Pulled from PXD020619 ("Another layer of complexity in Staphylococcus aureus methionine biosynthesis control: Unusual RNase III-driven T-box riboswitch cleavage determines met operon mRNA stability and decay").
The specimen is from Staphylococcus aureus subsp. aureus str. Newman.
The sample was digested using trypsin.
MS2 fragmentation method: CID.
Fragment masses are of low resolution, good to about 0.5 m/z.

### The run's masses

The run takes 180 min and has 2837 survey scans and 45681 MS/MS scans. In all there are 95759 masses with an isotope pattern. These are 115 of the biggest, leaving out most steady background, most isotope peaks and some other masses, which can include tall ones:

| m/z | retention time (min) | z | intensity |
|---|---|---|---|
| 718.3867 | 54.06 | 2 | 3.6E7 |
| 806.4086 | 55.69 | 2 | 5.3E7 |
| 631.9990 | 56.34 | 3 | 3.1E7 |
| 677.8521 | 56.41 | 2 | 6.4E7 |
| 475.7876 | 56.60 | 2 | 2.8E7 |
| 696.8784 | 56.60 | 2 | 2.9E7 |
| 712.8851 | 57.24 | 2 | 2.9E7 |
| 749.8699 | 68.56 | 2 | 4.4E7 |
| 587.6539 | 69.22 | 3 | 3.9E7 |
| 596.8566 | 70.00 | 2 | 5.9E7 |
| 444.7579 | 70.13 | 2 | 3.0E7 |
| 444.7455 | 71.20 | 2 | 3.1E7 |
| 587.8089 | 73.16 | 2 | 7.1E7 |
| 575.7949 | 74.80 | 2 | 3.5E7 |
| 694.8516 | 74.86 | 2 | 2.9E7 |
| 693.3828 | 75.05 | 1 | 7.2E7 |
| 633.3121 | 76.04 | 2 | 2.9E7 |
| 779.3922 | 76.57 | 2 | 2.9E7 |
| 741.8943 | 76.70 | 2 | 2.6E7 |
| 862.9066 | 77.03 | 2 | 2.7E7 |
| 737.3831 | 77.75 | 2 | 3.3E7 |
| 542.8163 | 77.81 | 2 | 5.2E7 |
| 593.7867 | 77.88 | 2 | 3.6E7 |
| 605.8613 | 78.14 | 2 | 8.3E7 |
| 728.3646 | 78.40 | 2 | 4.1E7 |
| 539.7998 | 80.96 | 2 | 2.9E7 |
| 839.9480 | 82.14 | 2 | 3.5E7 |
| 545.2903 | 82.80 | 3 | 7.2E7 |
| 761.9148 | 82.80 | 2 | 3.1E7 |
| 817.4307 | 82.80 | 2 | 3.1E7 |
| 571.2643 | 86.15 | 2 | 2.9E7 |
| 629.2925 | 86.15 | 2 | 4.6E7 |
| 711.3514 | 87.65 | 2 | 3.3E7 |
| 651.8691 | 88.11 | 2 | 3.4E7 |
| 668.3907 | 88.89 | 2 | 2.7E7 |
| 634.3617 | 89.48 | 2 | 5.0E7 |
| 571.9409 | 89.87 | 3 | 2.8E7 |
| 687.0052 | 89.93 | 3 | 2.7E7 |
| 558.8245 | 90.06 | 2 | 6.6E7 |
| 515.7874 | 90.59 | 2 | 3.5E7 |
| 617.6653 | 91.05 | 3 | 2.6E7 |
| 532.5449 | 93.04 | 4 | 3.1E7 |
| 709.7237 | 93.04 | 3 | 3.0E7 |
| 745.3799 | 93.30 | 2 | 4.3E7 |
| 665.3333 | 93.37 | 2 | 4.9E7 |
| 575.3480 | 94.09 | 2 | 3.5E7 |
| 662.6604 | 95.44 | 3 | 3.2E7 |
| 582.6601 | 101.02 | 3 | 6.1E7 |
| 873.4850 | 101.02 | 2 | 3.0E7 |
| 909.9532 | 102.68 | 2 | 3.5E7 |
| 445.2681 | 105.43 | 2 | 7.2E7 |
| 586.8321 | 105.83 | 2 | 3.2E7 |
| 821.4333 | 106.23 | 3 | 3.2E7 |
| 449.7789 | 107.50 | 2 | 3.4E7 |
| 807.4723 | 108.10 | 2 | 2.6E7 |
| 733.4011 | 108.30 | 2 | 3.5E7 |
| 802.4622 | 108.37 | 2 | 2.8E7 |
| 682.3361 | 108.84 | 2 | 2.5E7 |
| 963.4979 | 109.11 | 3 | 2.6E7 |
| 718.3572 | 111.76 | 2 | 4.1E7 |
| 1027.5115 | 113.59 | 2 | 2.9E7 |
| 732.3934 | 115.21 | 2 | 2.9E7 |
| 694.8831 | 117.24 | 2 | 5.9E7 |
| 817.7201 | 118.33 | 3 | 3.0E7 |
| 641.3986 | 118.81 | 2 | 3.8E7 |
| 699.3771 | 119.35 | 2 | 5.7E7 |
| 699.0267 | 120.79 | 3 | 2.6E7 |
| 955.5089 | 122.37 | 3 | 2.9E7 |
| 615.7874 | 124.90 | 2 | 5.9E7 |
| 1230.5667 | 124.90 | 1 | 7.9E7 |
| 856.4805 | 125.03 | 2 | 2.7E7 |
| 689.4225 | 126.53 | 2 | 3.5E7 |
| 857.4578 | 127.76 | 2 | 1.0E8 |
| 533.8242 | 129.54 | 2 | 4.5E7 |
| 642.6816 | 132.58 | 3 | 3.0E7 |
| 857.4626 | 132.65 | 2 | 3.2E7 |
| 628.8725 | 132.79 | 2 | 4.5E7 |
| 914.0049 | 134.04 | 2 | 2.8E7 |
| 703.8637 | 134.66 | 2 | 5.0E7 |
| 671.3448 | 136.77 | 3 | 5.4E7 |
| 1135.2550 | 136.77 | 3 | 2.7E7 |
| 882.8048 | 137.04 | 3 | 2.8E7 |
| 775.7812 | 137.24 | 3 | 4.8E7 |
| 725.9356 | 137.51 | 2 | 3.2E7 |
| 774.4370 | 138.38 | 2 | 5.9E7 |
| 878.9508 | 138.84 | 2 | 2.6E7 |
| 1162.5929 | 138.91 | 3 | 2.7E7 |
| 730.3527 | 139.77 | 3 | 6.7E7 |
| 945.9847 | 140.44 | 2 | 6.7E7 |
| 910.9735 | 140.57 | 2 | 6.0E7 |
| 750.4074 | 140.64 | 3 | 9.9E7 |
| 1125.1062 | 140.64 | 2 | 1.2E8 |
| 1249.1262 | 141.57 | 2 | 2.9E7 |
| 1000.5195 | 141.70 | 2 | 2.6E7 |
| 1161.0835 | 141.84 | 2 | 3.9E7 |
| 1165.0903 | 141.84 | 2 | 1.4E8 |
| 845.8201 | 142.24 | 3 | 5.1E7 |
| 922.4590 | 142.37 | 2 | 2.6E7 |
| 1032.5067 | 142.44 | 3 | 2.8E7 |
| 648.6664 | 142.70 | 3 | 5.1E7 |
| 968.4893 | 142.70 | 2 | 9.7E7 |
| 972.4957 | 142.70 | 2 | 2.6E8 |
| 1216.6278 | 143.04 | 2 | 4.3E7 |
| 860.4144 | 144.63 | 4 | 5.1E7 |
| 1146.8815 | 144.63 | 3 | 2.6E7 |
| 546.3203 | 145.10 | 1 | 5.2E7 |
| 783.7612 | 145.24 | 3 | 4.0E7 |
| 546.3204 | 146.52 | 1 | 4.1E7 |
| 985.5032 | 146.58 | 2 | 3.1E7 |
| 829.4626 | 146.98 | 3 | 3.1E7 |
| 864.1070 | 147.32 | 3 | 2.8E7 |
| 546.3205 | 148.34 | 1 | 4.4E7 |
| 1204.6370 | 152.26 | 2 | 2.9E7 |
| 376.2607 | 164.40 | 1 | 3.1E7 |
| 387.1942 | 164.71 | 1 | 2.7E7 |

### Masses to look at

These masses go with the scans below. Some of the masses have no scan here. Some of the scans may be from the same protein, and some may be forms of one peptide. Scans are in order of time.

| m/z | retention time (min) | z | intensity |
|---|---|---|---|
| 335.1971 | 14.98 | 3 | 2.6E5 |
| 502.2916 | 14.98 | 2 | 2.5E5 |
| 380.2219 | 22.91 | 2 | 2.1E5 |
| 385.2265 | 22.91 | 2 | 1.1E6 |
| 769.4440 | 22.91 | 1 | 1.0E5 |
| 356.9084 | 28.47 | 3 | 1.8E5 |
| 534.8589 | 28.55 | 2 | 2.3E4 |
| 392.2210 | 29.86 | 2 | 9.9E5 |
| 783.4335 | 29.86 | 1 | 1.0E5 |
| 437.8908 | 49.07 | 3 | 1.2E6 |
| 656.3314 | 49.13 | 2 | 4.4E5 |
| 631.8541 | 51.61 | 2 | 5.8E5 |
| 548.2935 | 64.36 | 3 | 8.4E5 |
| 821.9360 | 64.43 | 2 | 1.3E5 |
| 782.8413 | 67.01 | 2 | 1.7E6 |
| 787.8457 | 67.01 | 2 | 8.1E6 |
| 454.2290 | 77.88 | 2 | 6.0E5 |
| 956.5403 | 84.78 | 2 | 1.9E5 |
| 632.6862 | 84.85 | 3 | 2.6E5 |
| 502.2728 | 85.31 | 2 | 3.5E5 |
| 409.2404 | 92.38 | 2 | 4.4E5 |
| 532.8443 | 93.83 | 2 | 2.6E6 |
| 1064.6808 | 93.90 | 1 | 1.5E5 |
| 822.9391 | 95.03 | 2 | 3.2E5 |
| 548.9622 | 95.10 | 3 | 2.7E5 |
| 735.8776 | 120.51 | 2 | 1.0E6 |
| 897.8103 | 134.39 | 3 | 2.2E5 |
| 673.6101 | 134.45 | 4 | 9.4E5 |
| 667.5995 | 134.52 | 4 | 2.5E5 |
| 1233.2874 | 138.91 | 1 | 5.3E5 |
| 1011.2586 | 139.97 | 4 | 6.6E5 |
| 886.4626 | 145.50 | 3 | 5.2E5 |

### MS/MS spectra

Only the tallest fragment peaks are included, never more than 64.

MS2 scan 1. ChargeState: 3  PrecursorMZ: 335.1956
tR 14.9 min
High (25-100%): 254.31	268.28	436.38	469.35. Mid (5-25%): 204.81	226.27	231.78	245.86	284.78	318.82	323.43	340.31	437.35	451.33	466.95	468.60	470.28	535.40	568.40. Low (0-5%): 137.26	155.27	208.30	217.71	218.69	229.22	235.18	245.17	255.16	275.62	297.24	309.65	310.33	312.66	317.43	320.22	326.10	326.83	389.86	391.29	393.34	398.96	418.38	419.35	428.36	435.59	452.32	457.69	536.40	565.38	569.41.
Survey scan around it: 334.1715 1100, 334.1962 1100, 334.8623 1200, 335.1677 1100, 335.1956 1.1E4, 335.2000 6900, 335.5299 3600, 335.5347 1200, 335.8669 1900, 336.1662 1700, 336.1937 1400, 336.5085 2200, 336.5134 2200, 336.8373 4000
Match: AK[+8.0142]EVVENAK[+8.0142]
P(correct): 0.99
Assignments: 155.27: y1, 226.27: y2, 340.31: y3, 469.35: y4, 235.18: y4^2+, 568.40: y5, 284.78: y5^2+, 466.95: y8^2+, 436.38: b4, 535.40: b5, 268.28: b5^2+, 451.33: y4-18, 418.38: b4-18, 437.35: b4 13C, 470.28: y4 13C, 536.40: b5 13C, 569.41: y5 13C

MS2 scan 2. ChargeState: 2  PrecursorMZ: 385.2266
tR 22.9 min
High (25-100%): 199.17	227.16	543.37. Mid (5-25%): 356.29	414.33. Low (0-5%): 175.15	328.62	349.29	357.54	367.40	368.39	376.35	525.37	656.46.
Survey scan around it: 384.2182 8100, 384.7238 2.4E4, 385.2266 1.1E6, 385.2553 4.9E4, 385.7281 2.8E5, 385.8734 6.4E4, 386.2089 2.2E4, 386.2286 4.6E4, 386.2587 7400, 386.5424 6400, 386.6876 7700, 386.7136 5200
Match: IIEGTAR[+10.0083]
P(correct): 0.99
Assignments: 414.33: y4, 543.37: y5, 656.46: y6, 227.16: b2, 356.29: b3, 525.37: y5-18, 199.17: a2, 376.35: p-18^2+

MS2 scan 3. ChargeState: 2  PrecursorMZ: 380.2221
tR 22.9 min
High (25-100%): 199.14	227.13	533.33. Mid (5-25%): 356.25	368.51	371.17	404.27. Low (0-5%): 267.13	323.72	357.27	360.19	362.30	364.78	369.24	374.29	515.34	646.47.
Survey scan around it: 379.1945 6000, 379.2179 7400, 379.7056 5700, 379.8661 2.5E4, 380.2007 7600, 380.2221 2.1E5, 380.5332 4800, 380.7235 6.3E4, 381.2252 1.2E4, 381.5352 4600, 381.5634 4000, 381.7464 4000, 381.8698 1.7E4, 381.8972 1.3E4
Compared with scan 2, this peptide measures about 10.01 Da lighter. The peaks in common include that scan's b2 and b3. Shifted by that mass: scan 2's y4 to 404.27, y5 to 533.33, y6 to 646.47.
Match: IIEGTAR
P(correct): 0.98
Assignments: 404.27: y4, 533.33: y5, 267.13: y5^2+, 646.47: y6, 227.13: b2, 356.25: b3, 515.34: y5-18, 199.14: a2, 371.17: p-18^2+

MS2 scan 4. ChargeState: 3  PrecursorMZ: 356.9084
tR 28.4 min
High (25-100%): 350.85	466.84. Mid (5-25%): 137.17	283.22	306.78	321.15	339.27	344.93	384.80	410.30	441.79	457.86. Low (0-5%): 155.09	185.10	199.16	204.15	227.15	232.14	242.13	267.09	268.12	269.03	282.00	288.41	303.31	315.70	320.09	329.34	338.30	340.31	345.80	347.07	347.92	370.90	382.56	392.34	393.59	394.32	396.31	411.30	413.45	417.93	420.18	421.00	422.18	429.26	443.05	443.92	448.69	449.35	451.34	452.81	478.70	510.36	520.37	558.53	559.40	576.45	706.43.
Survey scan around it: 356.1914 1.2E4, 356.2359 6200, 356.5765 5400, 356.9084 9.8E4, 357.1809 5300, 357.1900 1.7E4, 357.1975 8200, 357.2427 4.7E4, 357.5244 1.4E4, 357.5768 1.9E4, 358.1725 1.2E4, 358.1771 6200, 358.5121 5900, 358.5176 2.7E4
Match: VVK[+8.0142]LQIPAGK[+8.0142]
P(correct): 0.90
Assignments: 283.22: y3, 344.93: b6^2+, 457.86: b9^2+, 137.17: y1-18, 384.80: b7-18^2+, 350.85: p-18^3+

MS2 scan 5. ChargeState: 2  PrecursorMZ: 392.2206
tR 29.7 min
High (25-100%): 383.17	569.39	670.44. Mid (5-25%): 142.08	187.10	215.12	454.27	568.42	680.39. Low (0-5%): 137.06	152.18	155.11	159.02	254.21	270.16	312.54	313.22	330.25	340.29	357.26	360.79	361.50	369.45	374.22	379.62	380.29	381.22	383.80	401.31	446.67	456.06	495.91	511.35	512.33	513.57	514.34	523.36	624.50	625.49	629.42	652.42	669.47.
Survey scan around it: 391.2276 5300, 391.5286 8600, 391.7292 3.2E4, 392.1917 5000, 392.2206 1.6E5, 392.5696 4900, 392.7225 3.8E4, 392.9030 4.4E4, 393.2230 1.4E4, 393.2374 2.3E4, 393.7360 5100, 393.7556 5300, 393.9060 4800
Match: ITDAIDK[+8.0142]
P(correct): 0.99
Assignments: 454.27: y4, 569.39: y5, 670.44: y6, 215.12: b2, 652.42: y6-18, 187.10: a2

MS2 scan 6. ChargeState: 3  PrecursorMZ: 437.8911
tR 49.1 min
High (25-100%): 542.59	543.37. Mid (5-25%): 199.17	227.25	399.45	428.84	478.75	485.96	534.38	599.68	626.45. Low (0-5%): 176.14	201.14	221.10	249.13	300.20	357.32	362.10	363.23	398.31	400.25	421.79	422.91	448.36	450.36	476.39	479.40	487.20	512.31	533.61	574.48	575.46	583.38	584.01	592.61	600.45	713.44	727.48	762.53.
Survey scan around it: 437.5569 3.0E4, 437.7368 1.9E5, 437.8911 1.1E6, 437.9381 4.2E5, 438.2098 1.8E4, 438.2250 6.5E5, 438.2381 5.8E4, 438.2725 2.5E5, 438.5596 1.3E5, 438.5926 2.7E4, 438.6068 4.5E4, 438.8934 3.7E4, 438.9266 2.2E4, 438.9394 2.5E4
Match: LLEGHYPDTTR[+10.0083]
P(correct): 0.99
Assignments: 300.20: y5^2+, 450.36: y7^2+, 478.75: y8^2+, 543.37: y9^2+, 599.68: y10^2+, 227.25: b2, 534.38: y9-18^2+, 199.17: a2

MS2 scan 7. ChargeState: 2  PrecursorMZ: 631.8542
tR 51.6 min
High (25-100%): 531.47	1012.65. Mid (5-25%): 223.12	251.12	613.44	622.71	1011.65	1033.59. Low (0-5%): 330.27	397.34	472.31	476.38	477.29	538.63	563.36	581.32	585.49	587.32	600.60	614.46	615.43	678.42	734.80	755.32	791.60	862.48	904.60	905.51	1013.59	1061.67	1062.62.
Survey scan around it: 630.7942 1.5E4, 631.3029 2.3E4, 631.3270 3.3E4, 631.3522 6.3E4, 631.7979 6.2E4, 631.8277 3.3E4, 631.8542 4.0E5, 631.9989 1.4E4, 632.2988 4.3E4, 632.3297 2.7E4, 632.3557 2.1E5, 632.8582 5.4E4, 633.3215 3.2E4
Match: HIPMAIATSSVK[+8.0142]
P(correct): 0.60
Other contenders: something unlisted, 0.40
Assignments: 1012.65: y10, 563.36: y11^2+, 251.12: b2, 904.60: b9-18, 223.12: a2, 1013.59: y10 13C

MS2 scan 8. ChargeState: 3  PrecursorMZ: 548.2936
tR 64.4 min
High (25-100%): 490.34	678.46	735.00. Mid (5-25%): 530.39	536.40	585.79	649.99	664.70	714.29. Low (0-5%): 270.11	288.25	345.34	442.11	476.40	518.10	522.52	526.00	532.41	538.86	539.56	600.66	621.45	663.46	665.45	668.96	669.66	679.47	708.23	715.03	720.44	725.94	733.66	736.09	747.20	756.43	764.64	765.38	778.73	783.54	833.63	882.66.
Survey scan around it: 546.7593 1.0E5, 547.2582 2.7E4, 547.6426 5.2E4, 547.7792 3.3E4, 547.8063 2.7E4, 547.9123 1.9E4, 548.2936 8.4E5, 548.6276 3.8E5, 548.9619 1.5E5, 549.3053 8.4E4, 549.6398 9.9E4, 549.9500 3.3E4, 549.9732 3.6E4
Match: SSIGGAATDLHDHLIK[+8.0142]
P(correct): 0.99
Assignments: 585.79: y10^2+, 621.45: y11^2+, 649.99: y12^2+, 678.46: y13^2+, 735.00: y14^2+, 490.34: y14^3+, 778.73: y15^2+, 345.34: b4, 270.11: b3-18

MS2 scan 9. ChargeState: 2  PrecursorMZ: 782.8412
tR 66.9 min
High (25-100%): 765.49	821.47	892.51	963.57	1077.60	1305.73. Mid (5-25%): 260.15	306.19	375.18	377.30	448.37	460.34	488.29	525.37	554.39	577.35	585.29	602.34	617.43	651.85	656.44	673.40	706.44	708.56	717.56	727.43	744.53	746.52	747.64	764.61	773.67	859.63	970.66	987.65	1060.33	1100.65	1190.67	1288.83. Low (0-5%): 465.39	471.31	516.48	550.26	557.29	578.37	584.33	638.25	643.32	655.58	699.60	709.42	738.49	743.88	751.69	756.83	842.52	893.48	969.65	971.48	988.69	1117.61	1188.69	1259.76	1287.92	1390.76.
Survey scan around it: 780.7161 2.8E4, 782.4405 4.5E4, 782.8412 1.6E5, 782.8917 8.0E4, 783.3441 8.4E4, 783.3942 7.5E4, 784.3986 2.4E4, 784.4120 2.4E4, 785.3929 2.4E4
Match: MQDLNAADEEAAMR
P(correct): 0.99
Assignments: 306.19: y2, 377.30: y3, 448.37: y4, 577.35: y5, 706.44: y6, 821.47: y7, 892.51: y8, 963.57: y9, 1077.60: y10, 1190.67: y11, 1305.73: y12, 717.56: y13^2+, 260.15: b2, 375.18: b3, 488.29: b4, 602.34: b5, 673.40: b6, 744.53: b7, 859.63: b8, 1117.61: b10, 1188.69: b11, 1259.76: b12, 1390.76: b13, 471.31: b4-17, 584.33: b5-18, 585.29: b5-17, 656.44: b6-17, 727.43: b7-17, 842.52: b8-17, 1100.65: b10-17, 460.34: a4, 578.37: y5 13C, 893.48: y8 13C

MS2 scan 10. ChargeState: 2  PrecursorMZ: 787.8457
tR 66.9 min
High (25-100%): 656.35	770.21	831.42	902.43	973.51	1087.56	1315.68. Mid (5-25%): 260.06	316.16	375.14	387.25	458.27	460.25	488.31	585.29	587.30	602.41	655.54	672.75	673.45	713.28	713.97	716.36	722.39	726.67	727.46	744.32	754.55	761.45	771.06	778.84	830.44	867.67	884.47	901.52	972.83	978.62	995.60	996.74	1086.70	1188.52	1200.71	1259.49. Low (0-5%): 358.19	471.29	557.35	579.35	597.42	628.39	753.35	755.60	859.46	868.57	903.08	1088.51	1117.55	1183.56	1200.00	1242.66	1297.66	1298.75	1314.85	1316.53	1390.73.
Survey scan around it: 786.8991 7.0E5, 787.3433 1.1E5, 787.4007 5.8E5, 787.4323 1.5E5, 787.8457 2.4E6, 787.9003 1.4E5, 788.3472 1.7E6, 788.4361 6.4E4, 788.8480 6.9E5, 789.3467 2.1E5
Relative to scan 9, the neutral mass is about 10.01 Da heavier. Shared peaks include that scan's b5, b6, b7, b8, b10, b11, b12 and b13. Shifted by that mass: scan 9's y2 to 316.16, y3 to 387.25, y4 to 458.27, y5 to 587.30, y6 to 716.36.
Match: MQDLNAADEEAAMR[+10.0083]
P(correct): 0.99
Assignments: 316.16: y2, 387.25: y3, 458.27: y4, 587.30: y5, 716.36: y6, 831.42: y7, 902.43: y8, 973.51: y9, 1087.56: y10, 1200.71: y11, 1315.68: y12, 722.39: y13^2+, 260.06: b2, 375.14: b3, 488.31: b4, 602.41: b5, 673.45: b6, 744.32: b7, 859.46: b8, 1117.55: b10, 1188.52: b11, 1259.49: b12, 1390.73: b13, 884.47: y8-18, 1183.56: y11-17, 1297.66: y12-18, 358.19: b3-17, 471.29: b4-17, 585.29: b5-17, 656.35: b6-17, 727.46: b7-17, 1242.66: b12-17, 460.25: a4, 778.84: p-18^2+, 1088.51: y10 13C, 1316.53: y12 13C

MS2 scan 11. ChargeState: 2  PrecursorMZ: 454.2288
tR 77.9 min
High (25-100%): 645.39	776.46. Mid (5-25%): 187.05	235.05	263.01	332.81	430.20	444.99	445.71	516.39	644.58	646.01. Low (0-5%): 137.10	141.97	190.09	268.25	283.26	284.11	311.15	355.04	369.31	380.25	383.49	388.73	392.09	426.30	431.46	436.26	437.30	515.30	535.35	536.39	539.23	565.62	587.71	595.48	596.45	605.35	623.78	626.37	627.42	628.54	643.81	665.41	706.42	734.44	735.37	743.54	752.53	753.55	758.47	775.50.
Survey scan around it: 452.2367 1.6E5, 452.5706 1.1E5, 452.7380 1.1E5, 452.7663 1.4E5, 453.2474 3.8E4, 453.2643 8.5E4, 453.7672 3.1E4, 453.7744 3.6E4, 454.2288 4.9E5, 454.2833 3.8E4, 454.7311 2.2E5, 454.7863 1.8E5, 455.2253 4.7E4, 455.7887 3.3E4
Match: MMEFTIK[+8.0142]
P(correct): 0.99
Assignments: 369.31: y3, 516.39: y4, 645.39: y5, 776.46: y6, 263.01: b2, 392.09: b3, 627.42: y5-18, 735.37: b6-18, 235.05: a2, 444.99: p-18^2+

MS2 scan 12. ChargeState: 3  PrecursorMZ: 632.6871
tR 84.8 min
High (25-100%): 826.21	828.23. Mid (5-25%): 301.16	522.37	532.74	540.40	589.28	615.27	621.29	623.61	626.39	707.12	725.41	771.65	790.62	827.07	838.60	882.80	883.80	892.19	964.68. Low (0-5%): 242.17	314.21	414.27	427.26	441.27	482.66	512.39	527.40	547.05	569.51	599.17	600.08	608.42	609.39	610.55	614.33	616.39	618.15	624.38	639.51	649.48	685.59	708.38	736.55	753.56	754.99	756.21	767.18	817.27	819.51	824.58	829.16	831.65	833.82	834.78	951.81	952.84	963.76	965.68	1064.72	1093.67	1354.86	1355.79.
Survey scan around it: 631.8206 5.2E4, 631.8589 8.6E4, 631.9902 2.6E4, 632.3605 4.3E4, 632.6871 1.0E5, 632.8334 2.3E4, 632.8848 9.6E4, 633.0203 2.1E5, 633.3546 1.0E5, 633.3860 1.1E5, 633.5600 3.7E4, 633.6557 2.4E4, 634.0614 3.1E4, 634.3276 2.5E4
Match: LQLEDVSENKNVIIPGK
P(correct): 0.99
Assignments: 301.16: y3, 414.27: y4, 527.40: y5, 626.39: y6, 600.08: y11^2+, 649.48: y12^2+, 707.12: y13^2+, 771.65: y14^2+, 828.23: y15^2+, 892.19: y16^2+, 242.17: b2, 599.17: b5, 685.59: b12^2+, 608.42: y6-18, 609.39: y6-17, 883.80: y16-17^2+

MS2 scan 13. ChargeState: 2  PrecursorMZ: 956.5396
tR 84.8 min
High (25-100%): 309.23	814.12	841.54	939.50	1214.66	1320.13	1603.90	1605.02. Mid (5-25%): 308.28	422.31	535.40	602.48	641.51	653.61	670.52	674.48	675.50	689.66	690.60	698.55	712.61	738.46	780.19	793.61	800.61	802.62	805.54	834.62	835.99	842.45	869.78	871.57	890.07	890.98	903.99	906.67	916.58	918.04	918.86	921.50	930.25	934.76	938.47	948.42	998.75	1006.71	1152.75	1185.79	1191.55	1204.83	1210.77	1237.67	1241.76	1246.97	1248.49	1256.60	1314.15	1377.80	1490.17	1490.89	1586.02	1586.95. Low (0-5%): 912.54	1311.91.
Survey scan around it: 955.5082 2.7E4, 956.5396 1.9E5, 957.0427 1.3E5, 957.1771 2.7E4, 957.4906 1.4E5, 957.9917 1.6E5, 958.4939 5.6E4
Match: LQLEDVSENK[+8.0142]NVIIPGK[+8.0142]
P(correct): 0.85
Other contenders: something unlisted, 0.15
Assignments: 309.23: y3, 422.31: y4, 535.40: y5, 998.75: y9, 1214.66: y11, 835.99: y15^2+, 698.55: b6, 1377.80: b12, 689.66: b12^2+, 1490.89: b13, 1603.90: b14, 1586.02: b14-18, 1586.95: b14-17, 793.61: b14-18^2+, 670.52: a6, 1605.02: b14 13C

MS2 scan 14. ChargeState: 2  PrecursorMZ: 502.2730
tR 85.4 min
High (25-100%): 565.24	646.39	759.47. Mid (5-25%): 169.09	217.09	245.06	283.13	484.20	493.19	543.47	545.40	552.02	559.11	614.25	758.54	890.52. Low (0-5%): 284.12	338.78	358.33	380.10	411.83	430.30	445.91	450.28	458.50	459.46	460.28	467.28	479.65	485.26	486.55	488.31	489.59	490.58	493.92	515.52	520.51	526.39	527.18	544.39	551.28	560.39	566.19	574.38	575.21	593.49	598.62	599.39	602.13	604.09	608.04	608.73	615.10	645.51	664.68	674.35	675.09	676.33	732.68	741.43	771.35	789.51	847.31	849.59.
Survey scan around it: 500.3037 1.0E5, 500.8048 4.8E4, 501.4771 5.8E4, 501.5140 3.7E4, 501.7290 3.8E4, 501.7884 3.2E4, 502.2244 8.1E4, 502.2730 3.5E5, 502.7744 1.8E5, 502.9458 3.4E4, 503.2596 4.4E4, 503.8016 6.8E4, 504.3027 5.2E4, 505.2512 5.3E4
Match: LMLTDFQK[+8.0142]
P(correct): 0.99
Assignments: 283.13: y2, 430.30: y3, 545.40: y4, 646.39: y5, 759.47: y6, 890.52: y7, 245.06: b2, 358.33: b3, 459.46: b4, 849.59: b7, 741.43: y6-18, 217.09: a2, 493.19: p-18^2+, 460.28: b4 13C

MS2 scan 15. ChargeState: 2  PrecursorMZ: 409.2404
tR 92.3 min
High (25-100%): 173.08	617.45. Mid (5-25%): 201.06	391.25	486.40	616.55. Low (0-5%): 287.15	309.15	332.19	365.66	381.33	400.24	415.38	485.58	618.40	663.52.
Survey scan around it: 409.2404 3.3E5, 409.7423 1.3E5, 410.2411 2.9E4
Match: SLMAFLK[+8.0142]
P(correct): 0.99
Assignments: 415.38: y3, 486.40: y4, 617.45: y5, 309.15: y5^2+, 201.06: b2, 332.19: b3, 663.52: b6, 173.08: a2, 400.24: p-18^2+, 618.40: y5 13C

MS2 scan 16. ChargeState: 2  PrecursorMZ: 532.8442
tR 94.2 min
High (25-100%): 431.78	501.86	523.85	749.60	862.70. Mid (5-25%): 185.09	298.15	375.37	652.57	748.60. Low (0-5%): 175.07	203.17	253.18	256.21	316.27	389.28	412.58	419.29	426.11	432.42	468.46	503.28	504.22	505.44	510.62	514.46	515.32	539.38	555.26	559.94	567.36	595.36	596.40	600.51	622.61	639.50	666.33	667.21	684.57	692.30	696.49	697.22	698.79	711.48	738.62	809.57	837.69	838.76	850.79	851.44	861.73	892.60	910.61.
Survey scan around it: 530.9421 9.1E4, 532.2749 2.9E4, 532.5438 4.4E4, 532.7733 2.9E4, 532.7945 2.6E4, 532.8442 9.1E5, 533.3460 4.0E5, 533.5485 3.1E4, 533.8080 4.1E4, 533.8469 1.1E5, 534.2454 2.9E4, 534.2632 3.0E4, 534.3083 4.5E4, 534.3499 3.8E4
Match: TTLPILTGIK[+8.0142]
P(correct): 0.99
Assignments: 652.57: y6, 749.60: y7, 375.37: y7^2+, 862.70: y8, 431.78: y8^2+, 203.17: b2, 316.27: b3, 639.50: b6, 185.09: b2-18, 298.15: b3-18, 523.85: p-18^2+

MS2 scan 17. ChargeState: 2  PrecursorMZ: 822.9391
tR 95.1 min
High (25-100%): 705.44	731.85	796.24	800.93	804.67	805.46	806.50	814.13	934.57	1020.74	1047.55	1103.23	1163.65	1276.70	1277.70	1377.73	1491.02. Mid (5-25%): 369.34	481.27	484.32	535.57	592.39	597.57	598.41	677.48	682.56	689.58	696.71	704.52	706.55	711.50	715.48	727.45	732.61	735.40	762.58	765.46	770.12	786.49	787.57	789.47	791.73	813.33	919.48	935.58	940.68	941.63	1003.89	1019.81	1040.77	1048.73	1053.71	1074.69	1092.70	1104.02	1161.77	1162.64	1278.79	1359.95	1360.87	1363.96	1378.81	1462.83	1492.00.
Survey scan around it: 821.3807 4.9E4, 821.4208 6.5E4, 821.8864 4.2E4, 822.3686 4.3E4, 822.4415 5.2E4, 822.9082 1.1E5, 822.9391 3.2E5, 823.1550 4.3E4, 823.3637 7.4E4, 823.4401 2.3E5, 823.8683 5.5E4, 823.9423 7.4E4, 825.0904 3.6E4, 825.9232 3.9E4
Match: R[+10.0083]DYFITQLNDTLK[+8.0142]
P(correct): 0.99
Assignments: 369.34: y3, 484.32: y4, 598.41: y5, 711.50: y6, 940.68: y8, 1053.71: y9, 1363.96: y11, 682.56: y11^2+, 592.39: b4, 705.44: b5, 934.57: b7, 1047.55: b8, 1161.77: b9, 1276.70: b10, 1377.73: b11, 689.58: b11^2+, 789.47: b6-17, 677.48: a5, 1462.83: a12, 814.13: p-18^2+, 706.55: b5 13C, 935.58: b7 13C, 1048.73: b8 13C, 1277.70: b10 13C, 1378.81: b11 13C

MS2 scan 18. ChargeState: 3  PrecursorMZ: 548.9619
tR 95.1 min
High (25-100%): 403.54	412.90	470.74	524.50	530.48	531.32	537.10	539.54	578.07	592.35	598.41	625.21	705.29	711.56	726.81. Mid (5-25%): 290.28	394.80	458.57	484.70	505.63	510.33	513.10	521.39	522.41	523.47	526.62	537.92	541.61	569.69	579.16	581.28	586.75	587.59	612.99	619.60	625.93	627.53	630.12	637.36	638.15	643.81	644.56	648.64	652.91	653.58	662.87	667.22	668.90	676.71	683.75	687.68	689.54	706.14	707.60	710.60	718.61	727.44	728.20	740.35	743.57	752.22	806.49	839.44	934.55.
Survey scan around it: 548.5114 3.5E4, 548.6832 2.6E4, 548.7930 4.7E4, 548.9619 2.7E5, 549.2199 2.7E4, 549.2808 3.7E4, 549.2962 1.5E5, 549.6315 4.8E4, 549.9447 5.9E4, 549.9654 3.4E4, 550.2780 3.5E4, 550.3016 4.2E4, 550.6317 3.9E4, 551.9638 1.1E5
The same neutral mass as scan 17, at another charge and at about the same time. The peaks in common include scan 17's b4, b5, b7, b11^2+, y5 and y6.
Match: R[+10.0083]DYFITQLNDTLK[+8.0142]
P(correct): 0.99
Assignments: 598.41: y5, 711.56: y6, 839.44: y7, 470.74: y8^2+, 592.35: b4, 705.29: b5, 806.49: b6, 934.55: b7, 524.50: b8^2+, 689.54: b11^2+, 581.28: b9^2+ or y5-17, 706.14: b5 13C

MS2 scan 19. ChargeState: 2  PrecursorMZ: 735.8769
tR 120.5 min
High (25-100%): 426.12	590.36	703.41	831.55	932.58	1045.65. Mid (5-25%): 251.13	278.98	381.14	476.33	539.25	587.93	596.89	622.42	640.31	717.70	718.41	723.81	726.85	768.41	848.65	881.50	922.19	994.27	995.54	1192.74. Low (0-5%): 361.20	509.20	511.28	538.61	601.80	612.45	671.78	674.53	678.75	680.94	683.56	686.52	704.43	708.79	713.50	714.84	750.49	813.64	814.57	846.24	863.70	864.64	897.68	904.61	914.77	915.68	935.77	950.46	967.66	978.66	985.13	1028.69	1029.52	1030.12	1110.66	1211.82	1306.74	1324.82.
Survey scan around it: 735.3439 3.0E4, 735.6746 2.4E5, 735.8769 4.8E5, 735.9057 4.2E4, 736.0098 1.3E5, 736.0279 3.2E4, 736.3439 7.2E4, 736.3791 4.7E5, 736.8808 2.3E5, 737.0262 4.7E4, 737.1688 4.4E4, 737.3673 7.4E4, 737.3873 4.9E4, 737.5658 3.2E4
Match: DYFITQLNDTLK
P(correct): 0.99
Assignments: 361.20: y3, 476.33: y4, 590.36: y5, 703.41: y6, 831.55: y7, 932.58: y8, 1045.65: y9, 1192.74: y10, 596.89: y10^2+, 278.98: b2, 426.12: b3, 539.25: b4, 640.31: b5, 768.41: b6, 881.50: b7, 995.54: b8, 1110.66: b9, 1324.82: b11, 686.52: y6-17, 814.57: y7-17, 1028.69: y9-17, 622.42: b5-18, 750.49: b6-18, 1306.74: b11-18, 251.13: a2, 511.28: a4, 612.45: a5, 704.43: y6 13C

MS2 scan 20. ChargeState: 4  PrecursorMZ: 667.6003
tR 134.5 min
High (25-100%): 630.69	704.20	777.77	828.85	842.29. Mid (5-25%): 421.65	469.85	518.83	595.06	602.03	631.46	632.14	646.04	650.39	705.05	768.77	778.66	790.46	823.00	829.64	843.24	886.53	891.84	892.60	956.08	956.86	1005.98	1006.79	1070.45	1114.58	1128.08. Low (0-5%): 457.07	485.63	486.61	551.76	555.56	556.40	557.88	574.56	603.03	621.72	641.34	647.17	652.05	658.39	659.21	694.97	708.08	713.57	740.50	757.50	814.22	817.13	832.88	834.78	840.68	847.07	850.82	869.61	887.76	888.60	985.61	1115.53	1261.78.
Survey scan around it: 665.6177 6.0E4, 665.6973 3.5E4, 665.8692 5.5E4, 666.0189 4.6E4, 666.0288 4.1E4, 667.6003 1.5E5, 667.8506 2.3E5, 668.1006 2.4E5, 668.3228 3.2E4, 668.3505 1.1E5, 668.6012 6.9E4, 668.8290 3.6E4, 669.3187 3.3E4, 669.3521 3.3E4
Match: AIDNDEVEVEFFGTMKPFILKPK
P(correct): 0.99
Assignments: 602.03: y10^2+, 630.69: y11^2+, 704.20: y12^2+, 777.77: y13^2+, 842.29: y14^2+, 891.84: y15^2+, 956.08: y16^2+, 1005.98: y17^2+, 1128.08: y19^2+, 790.46: y20^3+, 828.85: y21^3+, 658.39: b6, 757.50: b7, 886.53: b8, 985.61: b9, 1114.58: b10, 641.34: b6-17, 1115.53: b10 13C

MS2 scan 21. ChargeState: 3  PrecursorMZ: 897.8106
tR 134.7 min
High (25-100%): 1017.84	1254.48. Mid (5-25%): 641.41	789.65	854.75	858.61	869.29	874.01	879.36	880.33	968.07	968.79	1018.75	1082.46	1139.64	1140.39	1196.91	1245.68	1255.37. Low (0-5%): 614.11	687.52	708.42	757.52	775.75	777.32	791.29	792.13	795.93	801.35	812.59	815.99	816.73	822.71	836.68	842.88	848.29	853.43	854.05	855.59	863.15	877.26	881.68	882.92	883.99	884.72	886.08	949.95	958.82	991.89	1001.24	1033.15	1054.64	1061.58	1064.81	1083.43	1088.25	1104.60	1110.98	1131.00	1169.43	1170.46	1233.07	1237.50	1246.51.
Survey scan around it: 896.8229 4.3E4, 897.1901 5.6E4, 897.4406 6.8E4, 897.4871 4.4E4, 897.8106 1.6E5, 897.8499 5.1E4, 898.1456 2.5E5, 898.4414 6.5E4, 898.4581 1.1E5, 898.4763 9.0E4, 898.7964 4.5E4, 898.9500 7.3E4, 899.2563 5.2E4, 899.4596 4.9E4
Compared with scan 20, the neutral mass is about 24.04 Da heavier. Shifted by that mass, divided by the ion's charge: that scan's y16^2+ to 968.07, y17^2+ to 1017.84, y19^2+ to 1139.64.
Match: AIDNDEVEVEFFGTMK[+8.0142]PFILK[+8.0142]PK[+8.0142]
P(correct): 0.99
Assignments: 858.61: y7, 968.07: y16^2+, 1017.84: y17^2+, 1082.46: y18^2+, 1139.64: y19^2+, 1196.91: y20^2+, 1254.48: y21^2+

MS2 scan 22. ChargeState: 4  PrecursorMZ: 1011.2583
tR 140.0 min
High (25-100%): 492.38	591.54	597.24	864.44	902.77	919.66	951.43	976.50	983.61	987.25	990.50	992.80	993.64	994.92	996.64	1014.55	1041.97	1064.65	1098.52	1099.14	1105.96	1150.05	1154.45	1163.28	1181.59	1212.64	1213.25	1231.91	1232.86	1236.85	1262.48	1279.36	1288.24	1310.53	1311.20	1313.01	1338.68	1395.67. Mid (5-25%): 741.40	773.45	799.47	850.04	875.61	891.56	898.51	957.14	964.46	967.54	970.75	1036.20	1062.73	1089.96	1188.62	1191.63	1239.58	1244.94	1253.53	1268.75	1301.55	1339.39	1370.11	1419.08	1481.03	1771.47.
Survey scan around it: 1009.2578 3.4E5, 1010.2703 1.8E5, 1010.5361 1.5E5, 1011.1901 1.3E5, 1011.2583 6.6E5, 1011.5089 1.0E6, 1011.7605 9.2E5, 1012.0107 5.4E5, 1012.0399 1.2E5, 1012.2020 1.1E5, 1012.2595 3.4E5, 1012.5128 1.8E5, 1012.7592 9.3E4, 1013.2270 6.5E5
Match: LSTNEQFQTLITSGHSEFNLSGLDPDQYPLLPQVSR[+10.0083]
P(correct): 0.25
Other contenders: something unlisted, 0.75
Assignments: 919.66: y8, 1150.05: y20^2+, 1481.03: b27^2+, 1301.55: b24-18^2+, 1310.53: b24^2+ or y35^3+

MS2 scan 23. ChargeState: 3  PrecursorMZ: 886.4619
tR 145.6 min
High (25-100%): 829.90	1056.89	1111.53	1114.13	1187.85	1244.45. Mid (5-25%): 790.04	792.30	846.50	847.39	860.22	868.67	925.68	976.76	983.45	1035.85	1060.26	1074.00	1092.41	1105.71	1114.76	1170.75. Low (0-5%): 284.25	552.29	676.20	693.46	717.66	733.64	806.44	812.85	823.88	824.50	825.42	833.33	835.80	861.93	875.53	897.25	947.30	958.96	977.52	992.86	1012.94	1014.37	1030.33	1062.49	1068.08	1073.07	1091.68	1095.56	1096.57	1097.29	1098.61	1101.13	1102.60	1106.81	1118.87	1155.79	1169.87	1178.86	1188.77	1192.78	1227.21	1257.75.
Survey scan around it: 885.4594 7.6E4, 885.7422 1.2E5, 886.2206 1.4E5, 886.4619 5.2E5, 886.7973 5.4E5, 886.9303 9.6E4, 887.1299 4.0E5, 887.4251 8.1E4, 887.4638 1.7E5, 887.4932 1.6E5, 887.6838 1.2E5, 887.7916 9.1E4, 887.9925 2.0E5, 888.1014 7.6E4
Match: AVIFDFDGTIIDTEQHLFNVINK[+8.0142]
P(correct): 0.99
Assignments: 790.04: y13^2+, 846.50: y14^2+, 925.68: y16^2+, 983.45: y17^2+, 1056.89: y18^2+, 1114.13: y19^2+, 1187.85: y20^2+, 1244.45: y21^2+, 829.90: y21^3+, 284.25: b3, 693.46: b6, 1192.78: b11, 1102.60: y9-18

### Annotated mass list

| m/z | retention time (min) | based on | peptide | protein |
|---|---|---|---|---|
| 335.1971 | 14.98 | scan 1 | AK[+8.0142]EVVENAK[+8.0142] | SAV1625 |
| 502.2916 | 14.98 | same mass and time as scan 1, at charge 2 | AK[+8.0142]EVVENAK[+8.0142] | SAV1625 |
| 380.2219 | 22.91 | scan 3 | IIEGTAR | rplK |
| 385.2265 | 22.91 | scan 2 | IIEGTAR[+10.0083] | rplK |
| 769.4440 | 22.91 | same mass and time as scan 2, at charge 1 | IIEGTAR[+10.0083] | rplK |
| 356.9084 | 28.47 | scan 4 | VVK[+8.0142]LQIPAGK[+8.0142] | rplK |
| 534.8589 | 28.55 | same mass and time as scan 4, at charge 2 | VVK[+8.0142]LQIPAGK[+8.0142] | rplK |
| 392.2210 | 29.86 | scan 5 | ITDAIDK[+8.0142] | SAV1625 |
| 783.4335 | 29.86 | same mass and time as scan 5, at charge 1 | ITDAIDK[+8.0142] | SAV1625 |
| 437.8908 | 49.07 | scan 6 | LLEGHYPDTTR[+10.0083] | dnaN |
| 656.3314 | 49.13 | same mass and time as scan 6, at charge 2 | LLEGHYPDTTR[+10.0083] | dnaN |
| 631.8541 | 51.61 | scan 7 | HIPMAIATSSVK[+8.0142] (uncertain) | Haloacid dehalogenase-like hydrolase (A0A0H3KIF3), if the peptide is right |
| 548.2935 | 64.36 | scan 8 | SSIGGAATDLHDHLIK[+8.0142] | Haloacid dehalogenase-like hydrolase (A0A0H3KIF3) |
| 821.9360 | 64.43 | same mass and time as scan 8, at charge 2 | SSIGGAATDLHDHLIK[+8.0142] | Haloacid dehalogenase-like hydrolase (A0A0H3KIF3) |
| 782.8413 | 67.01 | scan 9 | MQDLNAADEEAAMR | rplK |
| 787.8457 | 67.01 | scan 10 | MQDLNAADEEAAMR[+10.0083] | rplK |
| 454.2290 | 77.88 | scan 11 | MMEFTIK[+8.0142] | dnaN |
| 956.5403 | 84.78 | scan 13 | LQLEDVSENK[+8.0142]NVIIPGK[+8.0142] | dnaN |
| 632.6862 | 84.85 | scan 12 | LQLEDVSENKNVIIPGK | dnaN |
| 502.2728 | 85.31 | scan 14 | LMLTDFQK[+8.0142] | Uncharacterized protein (A0A0H3KAA8) |
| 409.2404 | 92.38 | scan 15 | SLMAFLK[+8.0142] | Haloacid dehalogenase-like hydrolase (A0A0H3KIF3) |
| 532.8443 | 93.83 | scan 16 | TTLPILTGIK[+8.0142] | dnaN |
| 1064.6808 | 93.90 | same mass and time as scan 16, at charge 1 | TTLPILTGIK[+8.0142] | dnaN |
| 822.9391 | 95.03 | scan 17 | R[+10.0083]DYFITQLNDTLK[+8.0142] | dnaN |
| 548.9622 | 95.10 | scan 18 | R[+10.0083]DYFITQLNDTLK[+8.0142] | dnaN |
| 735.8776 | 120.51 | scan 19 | DYFITQLNDTLK | dnaN |
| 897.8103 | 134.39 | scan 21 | AIDNDEVEVEFFGTMK[+8.0142]PFILK[+8.0142]PK[+8.0142] | dnaN |
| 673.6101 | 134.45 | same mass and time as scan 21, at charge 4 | AIDNDEVEVEFFGTMK[+8.0142]PFILK[+8.0142]PK[+8.0142] | dnaN |
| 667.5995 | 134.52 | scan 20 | AIDNDEVEVEFFGTMKPFILKPK | dnaN |
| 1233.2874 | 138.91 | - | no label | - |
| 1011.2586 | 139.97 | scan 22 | LSTNEQFQTLITSGHSEFNLSGLDPDQYPLLPQVSR[+10.0083] (only a guess) | dnaN, if the peptide is right |
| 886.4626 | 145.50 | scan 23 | AVIFDFDGTIIDTEQHLFNVINK[+8.0142] | Haloacid dehalogenase-like hydrolase (A0A0H3KIF3) |

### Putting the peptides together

- Scans 1 and 5: 2 peptides of UPF0337 protein SAV1625 (SAV1625, Q99TM4). These scans cover residues 40-48 and 51-57 of its 60 residues.
- Scans 2, 3, 4, 9 and 10: 3 peptides of Large ribosomal subunit protein uL11 (rplK, P0A0F1). These scans cover residues 8-17 and 113-133 of its 140 residues.
- Scans 6, 11, 12, 13, 16, 17, 18, 19, 20 and 21: 7 peptides of Beta sliding clamp (dnaN, P0A024). These scans cover residues 1-20, 26-35, 190-206, 244-254 and 340-362 of its 377 residues. Scan 22 may belong here too.
- Scans 8, 15 and 23: 3 peptides of Haloacid dehalogenase-like hydrolase (NWMN_2221, A0A0H3KIF3). These scans cover residues 4-26, 43-58 and 87-93 of its 211 residues. Scan 7 may belong here too.